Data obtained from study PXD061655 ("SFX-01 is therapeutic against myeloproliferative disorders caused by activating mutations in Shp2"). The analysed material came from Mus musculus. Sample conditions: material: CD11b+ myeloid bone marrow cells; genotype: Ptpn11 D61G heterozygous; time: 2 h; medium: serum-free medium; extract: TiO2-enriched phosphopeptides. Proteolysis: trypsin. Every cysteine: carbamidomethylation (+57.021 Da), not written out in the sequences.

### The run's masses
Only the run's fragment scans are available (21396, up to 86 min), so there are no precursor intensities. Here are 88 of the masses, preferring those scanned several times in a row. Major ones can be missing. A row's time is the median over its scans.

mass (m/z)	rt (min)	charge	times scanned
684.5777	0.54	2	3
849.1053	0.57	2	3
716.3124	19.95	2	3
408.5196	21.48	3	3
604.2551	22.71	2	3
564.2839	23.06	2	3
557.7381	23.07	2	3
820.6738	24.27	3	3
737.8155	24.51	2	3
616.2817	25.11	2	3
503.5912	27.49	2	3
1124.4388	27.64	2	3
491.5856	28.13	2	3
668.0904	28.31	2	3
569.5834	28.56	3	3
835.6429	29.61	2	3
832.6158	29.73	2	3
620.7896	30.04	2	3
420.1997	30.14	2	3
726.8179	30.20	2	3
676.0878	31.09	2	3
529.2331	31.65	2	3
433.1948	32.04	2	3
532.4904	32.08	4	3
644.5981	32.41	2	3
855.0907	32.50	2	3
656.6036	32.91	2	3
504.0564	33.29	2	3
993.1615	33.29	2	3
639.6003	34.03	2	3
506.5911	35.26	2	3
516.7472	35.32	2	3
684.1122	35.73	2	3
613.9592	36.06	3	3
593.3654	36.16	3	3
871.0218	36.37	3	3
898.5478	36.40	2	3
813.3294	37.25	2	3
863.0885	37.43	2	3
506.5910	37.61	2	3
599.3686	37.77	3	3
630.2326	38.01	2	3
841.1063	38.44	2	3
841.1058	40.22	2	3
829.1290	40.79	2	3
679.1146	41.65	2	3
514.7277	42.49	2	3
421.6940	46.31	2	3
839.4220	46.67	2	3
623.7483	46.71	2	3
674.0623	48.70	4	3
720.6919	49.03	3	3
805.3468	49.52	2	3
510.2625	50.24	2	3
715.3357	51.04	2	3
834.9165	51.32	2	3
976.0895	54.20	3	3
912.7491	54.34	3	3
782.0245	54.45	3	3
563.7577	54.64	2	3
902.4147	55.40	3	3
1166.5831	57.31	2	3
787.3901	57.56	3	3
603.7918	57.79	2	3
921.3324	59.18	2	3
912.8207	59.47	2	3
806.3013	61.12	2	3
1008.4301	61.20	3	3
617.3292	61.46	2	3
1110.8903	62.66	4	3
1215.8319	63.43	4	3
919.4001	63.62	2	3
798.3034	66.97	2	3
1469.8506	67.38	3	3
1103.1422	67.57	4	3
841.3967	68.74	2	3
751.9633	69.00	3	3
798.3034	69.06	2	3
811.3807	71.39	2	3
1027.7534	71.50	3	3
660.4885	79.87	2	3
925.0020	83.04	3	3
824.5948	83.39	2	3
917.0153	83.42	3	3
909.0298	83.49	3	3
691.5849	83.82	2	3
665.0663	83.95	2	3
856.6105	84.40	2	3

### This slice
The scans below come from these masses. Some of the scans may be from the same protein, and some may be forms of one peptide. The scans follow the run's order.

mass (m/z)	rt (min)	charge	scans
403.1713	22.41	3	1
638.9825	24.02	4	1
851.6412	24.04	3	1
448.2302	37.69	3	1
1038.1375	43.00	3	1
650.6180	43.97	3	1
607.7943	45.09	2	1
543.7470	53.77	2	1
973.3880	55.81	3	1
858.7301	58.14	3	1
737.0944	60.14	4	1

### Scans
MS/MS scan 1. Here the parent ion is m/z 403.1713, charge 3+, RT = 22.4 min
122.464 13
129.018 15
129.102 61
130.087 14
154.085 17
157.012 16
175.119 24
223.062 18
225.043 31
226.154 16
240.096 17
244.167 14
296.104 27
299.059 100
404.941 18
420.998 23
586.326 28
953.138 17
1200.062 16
Shortlist: {"KKDFS[+79.9663]CADR via the M+1 peak": 0.45}
Source protein: Bifunctional polynucleotide phosphatase/kinase (Pnkp, Q9JLV6), if the peptide is right
Identified fragments:
175.119 → y1+
129.102 → b2++

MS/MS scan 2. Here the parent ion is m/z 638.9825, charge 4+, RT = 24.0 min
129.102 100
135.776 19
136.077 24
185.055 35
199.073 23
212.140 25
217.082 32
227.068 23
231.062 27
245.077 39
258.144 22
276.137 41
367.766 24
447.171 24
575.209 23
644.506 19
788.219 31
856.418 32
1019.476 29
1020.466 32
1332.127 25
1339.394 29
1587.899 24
Shortlist: {"KM[+15.9949]S[+79.9663]DDDEDDEEEYGKEEHEK": 0.90}
Source protein: Transcription elongation factor SPT6 (Supt6h, Q62383)
Identified fragments:
856.418 → y7+
1019.476 → y8+
276.137 → b2+
788.219 → b6+
129.102 → y1-H2O+
258.144 → y2-H2O+
212.140 → b2-CH4SO+
575.209 → b5-H3PO4+
136.077 → imm(Y)

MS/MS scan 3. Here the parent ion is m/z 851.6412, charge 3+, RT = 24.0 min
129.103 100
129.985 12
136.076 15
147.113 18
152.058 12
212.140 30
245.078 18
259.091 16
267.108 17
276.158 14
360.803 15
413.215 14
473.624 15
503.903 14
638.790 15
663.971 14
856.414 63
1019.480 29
Shortlist: {"KM[+15.9949]S[+79.9663]DDDEDDEEEYGKEEHEK": 0.90}
Source protein: Transcription elongation factor SPT6 (Supt6h, Q62383)
Identified fragments:
147.113 → y1+
276.158 → y2+
413.215 → y3+
856.414 → y7+
1019.480 → y8+
129.103 → y1-H2O+
212.140 → b2-CH4SO+
136.076 → imm(Y)

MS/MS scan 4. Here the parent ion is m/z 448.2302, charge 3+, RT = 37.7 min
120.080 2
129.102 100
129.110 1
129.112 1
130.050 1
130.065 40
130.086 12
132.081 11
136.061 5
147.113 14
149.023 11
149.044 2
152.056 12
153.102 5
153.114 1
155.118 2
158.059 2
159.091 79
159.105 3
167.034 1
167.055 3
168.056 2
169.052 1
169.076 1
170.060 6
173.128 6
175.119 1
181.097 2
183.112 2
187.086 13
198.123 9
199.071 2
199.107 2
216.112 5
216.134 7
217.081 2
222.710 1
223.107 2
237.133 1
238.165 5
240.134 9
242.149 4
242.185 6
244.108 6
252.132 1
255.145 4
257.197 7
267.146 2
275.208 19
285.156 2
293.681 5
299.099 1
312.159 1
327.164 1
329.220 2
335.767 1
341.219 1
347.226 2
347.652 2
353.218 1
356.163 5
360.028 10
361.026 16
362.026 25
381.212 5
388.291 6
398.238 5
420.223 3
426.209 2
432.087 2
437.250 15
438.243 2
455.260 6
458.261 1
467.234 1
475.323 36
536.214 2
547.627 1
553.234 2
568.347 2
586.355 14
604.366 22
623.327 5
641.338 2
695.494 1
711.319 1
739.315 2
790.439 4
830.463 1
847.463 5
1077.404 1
Shortlist: {"KSS[+79.9663]LGWESLKK": 0.95}
Source protein: Bifunctional polynucleotide phosphatase/kinase (Pnkp, Q9JLV6)
Identified fragments:
147.113 → y1+
275.208 → y2+
388.291 → y3+
475.323 → y4+
238.165 → y4++
604.366 → y5+
790.439 → y6+
847.463 → y7+
216.134 → b2+
553.234 → b5+
739.315 → b6+
129.102 → y1-H2O+
130.086 → y1-NH3+
257.197 → y2-H2O+
586.355 → y5-H2O+
293.681 → y5-H2O++
198.123 → b2-H2O+
199.107 → b2-NH3+
285.156 → b3-H3PO4+
398.238 → b4-H3PO4+
455.260 → b5-H3PO4+
536.214 → b5-NH3+
641.338 → b6-H3PO4+
711.319 → a6+
329.220 → internal-SLK
458.261 → internal-ESLK
159.091 → imm(W)

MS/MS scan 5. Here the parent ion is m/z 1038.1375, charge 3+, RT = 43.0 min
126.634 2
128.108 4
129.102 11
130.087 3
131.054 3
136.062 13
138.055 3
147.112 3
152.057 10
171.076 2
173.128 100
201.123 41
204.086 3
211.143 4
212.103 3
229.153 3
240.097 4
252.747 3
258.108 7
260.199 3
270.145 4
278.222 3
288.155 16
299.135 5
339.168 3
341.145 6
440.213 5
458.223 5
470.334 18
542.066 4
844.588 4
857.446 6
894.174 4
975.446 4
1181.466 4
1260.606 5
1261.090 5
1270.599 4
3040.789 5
Shortlist: unassigned

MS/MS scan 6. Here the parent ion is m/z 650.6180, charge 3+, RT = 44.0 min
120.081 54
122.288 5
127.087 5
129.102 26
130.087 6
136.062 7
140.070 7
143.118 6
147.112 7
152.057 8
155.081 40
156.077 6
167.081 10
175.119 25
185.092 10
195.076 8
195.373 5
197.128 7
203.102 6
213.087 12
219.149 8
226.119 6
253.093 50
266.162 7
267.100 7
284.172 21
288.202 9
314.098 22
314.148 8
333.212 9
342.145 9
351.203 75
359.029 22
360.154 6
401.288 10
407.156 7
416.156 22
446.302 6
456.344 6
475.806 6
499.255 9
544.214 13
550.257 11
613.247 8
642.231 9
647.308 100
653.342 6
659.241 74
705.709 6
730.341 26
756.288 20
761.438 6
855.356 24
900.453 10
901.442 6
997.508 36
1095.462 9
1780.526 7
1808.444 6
Shortlist: {"DHYQDPVPGIT[+79.9663]PSSSNR": 0.99}
Source protein: Transcription elongation factor SPT6 (Supt6h, Q62383)
Identified fragments:
175.119 → y1+
550.257 → y5+
647.308 → y6+
253.093 → b2+
416.156 → b3+
544.214 → b4+
659.241 → b5+
756.288 → b6+
855.356 → b7+
730.341 → y7-H3PO4+
900.453 → y9-H3PO4+
997.508 → y10-H3PO4+
499.255 → y10-H3PO4++
127.087 → internal-PG-CO
155.081 → internal-PG
167.081 → internal-PS-H2O
185.092 → internal-PS
197.128 → internal-PV
213.087 → internal-DP
351.203 → internal-PVPG
407.156 → internal-YQD

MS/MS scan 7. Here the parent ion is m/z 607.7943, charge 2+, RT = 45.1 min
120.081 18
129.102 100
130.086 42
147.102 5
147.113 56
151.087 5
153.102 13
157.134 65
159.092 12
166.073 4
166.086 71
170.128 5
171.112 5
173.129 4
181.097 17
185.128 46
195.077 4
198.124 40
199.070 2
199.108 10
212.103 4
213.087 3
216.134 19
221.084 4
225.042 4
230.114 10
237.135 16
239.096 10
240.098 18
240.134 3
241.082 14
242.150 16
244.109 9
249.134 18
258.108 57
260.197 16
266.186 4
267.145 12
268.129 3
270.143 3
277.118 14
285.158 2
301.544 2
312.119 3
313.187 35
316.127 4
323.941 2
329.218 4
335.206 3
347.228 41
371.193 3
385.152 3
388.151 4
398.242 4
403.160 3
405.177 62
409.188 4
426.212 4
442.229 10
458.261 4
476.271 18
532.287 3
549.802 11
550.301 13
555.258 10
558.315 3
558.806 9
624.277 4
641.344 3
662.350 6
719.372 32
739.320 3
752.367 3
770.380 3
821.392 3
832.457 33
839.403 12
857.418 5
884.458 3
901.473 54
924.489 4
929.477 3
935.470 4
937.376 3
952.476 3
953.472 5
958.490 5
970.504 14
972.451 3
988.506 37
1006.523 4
Compared with scan 4, this peptide measures about 128.09 Da lighter. Recurring here: scan 4's b2+, b6+ and y1+. Moved by the same mass: that scan's y3+ to 260.197 (y2+ here), y4+ to 347.228 (y3+ here), y5+ to 476.271 (y4+ here), y6+ to 662.350 (y5+ here), y7+ to 719.372 (y6+ here).
Shortlist: {"KSS[+79.9663]LGWESLK": 0.99}
Source protein: Bifunctional polynucleotide phosphatase/kinase (Pnkp, Q9JLV6)
Identified fragments:
147.113 → y1+
260.197 → y2+
347.228 → y3+
476.271 → y4+
662.350 → y5+
719.372 → y6+
832.457 → y7+
216.134 → b2+
739.320 → b6+
129.102 → y1-H2O+
130.086 → y1-NH3+
329.218 → y3-H2O+
458.261 → y4-H2O+
901.473 → y8-H3PO4+
988.506 → y9-H3PO4+
198.124 → b2-H2O+
199.108 → b2-NH3+
285.158 → b3-H3PO4+
398.242 → b4-H3PO4+
641.344 → b6-H3PO4+
770.380 → b7-H3PO4+
857.418 → b8-H3PO4+
937.376 → b8-H2O+
970.504 → b9-H3PO4+
558.806 → precursor-H3PO4++
385.152 → internal-WES-H2O
403.160 → internal-WES
159.092 → imm(W)

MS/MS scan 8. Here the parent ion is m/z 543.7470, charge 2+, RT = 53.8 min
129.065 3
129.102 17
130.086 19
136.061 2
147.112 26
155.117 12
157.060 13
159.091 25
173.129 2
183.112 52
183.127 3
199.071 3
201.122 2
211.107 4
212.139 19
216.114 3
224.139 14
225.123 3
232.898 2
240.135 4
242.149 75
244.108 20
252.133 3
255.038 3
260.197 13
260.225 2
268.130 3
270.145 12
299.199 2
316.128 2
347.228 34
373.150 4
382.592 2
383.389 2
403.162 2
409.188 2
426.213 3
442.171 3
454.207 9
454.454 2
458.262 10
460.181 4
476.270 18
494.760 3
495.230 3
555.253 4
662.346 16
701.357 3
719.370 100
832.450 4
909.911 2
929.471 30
Against scan 7, the neutral mass is about 128.09 Da lighter. Shared peaks include scan 7's y1+, y2+, y3+, y4+, y5+, y6+ and y7+.
Shortlist: {"SS[+79.9663]LGWESLK": 0.70, "S[+79.9663]SLGWESLK": 0.30}
Too few site-determining ions to place the modification firmly.
Source protein: Bifunctional polynucleotide phosphatase/kinase (Pnkp, Q9JLV6)
Identified fragments, taking the likeliest candidate:
147.112 → y1+
260.197 → y2+
347.228 → y3+
476.270 → y4+
662.346 → y5+
719.370 → y6+
832.450 → y7+
255.038 → b2+
129.102 → y1-H2O+
130.086 → y1-NH3+
458.262 → y4-H2O+
701.357 → y6-H2O+
157.060 → b2-H3PO4+
270.145 → b3-H3PO4+
494.760 → precursor-H3PO4++
173.129 → internal-SL-CO
183.112 → internal-SL-H2O
201.122 → internal-SL
216.114 → internal-GW-CO
244.108 → internal-GW
316.128 → internal-WE
373.150 → internal-GWE
403.162 → internal-WES
460.181 → internal-GWES
159.091 → imm(W)

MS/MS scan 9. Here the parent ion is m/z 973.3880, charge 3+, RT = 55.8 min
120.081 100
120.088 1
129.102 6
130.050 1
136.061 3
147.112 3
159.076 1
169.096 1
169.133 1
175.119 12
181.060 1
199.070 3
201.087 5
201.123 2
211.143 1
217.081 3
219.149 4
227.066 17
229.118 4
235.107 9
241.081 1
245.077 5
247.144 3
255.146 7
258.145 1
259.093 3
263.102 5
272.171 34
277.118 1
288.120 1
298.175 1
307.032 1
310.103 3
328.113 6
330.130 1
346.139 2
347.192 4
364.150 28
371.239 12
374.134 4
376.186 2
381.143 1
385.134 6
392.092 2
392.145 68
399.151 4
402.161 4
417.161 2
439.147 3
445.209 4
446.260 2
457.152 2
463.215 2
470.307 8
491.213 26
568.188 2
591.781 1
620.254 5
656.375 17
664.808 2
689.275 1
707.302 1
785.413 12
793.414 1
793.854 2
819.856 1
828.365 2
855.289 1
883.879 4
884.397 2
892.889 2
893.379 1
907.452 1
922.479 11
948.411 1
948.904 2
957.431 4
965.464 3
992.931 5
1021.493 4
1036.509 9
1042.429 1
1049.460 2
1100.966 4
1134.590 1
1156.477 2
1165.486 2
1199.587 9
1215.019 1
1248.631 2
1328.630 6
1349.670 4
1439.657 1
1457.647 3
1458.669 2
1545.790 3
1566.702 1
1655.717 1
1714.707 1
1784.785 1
Shortlist: {"[+42.0106]-SDFVESEAEES[+79.9663]EEEYNHEGEVVPR": 0.99}
Source protein: Transcription elongation factor SPT6 (Supt6h, Q62383)
Identified fragments:
175.119 → y1+
272.171 → y2+
371.239 → y3+
470.307 → y4+
656.375 → y6+
785.413 → y7+
922.479 → y8+
1036.509 → y9+
1199.587 → y10+
1328.630 → y11+
664.808 → y11++
1457.647 → y12+
793.854 → y13++
130.050 → b1+
245.077 → b2+
392.145 → b3+
491.213 → b4+
620.254 → b5+
707.302 → b6+
255.146 → y2-NH3+
591.781 → y10-NH3++
1439.657 → y12-H2O+
1655.717 → y14-H3PO4+
828.365 → y14-H3PO4++
1784.785 → y15-H3PO4+
892.889 → y15-H3PO4++
992.931 → y17-H3PO4++
1100.966 → y19-H3PO4++
1165.486 → y20-H3PO4++
1215.019 → y21-H3PO4++
227.066 → b2-H2O+
374.134 → b3-H2O+
689.275 → b6-H2O+
217.081 → a2+
364.150 → a3+
463.215 → a4+
201.087 → internal-EA
201.123 → internal-VE-CO
219.149 → internal-FV-CO
229.118 → internal-VE
235.107 → internal-DF-CO
241.081 → internal-EE-H2O
247.144 → internal-FV
259.093 → internal-EE
263.102 → internal-DF
288.120 → internal-SEA
330.130 → internal-EAE
376.186 → internal-FVE
417.161 → internal-ESEA
120.081 → imm(F)

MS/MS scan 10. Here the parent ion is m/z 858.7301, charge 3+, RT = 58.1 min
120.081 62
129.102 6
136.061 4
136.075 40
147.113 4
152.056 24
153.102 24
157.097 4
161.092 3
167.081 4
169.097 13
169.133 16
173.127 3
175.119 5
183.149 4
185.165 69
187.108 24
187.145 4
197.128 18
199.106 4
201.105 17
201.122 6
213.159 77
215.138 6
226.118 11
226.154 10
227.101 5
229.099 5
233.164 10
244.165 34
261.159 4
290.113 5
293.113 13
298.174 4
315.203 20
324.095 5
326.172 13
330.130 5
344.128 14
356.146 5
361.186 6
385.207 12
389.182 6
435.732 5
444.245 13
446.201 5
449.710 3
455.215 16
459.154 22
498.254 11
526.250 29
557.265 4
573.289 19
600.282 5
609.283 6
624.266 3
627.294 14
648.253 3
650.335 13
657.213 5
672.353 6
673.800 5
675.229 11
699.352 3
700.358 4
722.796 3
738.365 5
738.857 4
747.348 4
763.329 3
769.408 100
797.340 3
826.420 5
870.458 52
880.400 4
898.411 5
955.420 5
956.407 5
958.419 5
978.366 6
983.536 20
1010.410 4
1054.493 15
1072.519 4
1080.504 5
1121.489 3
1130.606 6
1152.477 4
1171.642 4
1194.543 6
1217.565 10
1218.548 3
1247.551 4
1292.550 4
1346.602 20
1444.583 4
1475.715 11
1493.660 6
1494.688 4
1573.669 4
Shortlist: none found

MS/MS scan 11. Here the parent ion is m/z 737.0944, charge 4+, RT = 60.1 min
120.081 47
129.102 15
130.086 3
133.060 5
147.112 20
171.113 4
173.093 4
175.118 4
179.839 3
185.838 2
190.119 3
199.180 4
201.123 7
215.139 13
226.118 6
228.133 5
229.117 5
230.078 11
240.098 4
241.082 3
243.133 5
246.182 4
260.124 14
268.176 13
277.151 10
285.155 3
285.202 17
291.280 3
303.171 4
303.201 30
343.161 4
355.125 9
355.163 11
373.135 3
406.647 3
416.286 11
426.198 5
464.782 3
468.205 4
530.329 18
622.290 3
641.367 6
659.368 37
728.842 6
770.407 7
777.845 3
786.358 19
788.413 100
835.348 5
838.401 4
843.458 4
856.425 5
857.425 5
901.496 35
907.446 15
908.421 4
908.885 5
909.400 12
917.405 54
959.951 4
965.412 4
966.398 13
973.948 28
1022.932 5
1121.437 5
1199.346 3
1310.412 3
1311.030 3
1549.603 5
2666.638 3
Shortlist: {"KRPS[+79.9663]FDDRLEDDDFDLIEENLGVK": 0.99}
Source protein: Transcription elongation factor SPT6 (Supt6h, Q62383)
Identified fragments:
147.112 → y1+
246.182 → y2+
303.201 → y3+
416.286 → y4+
530.329 → y5+
659.368 → y6+
788.413 → y7+
901.496 → y8+
285.202 → b2+
835.348 → b13++
908.885 → b14++
966.398 → b15++
1022.932 → b16++
129.102 → y1-H2O+
130.086 → y1-NH3+
641.367 → y6-H2O+
770.407 → y7-H2O+
268.176 → b2-NH3+
728.842 → b12-H3PO4++
786.358 → b13-H3PO4++
917.405 → b15-H3PO4++
973.948 → b16-H3PO4++
171.113 → internal-LG
201.123 → internal-DL-CO
215.139 → internal-LE-CO
228.133 → internal-NL
229.117 → internal-DL
243.133 → internal-LE
285.155 → internal-NLG
355.125 → internal-EEN-H2O
373.135 → internal-EEN
120.081 → imm(F)

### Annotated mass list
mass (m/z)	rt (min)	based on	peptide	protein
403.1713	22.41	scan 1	KKDFS[+79.9663]CADR via the M+1 peak (only a guess)	Pnkp, if the peptide is right
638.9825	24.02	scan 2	KM[+15.9949]S[+79.9663]DDDEDDEEEYGKEEHEK	Supt6h
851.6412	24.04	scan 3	KM[+15.9949]S[+79.9663]DDDEDDEEEYGKEEHEK	Supt6h
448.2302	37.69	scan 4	KSS[+79.9663]LGWESLKK	Pnkp
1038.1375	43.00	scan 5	unknown	-
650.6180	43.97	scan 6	DHYQDPVPGIT[+79.9663]PSSSNR	Supt6h
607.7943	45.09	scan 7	KSS[+79.9663]LGWESLK	Pnkp
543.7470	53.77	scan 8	SS[+79.9663]LGWESLK (site uncertain)	Pnkp
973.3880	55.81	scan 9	[+42.0106]-SDFVESEAEES[+79.9663]EEEYNHEGEVVPR	Supt6h
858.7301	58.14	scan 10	unknown	-
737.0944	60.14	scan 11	KRPS[+79.9663]FDDRLEDDDFDLIEENLGVK	Supt6h

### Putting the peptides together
- Scans 2, 3, 6, 9 and 11: 4 peptides of Transcription elongation factor SPT6 (Supt6h, Q62383). These scans cover residues 2-25, 88-111, 123-142 and 1513-1529 of its 1726 residues.
- Scans 4, 7 and 8: 3 peptides of Bifunctional polynucleotide phosphatase/kinase (Pnkp, Q9JLV6). These scans cover residues 141-151 of its 522 residues. Scan 1 may belong here too.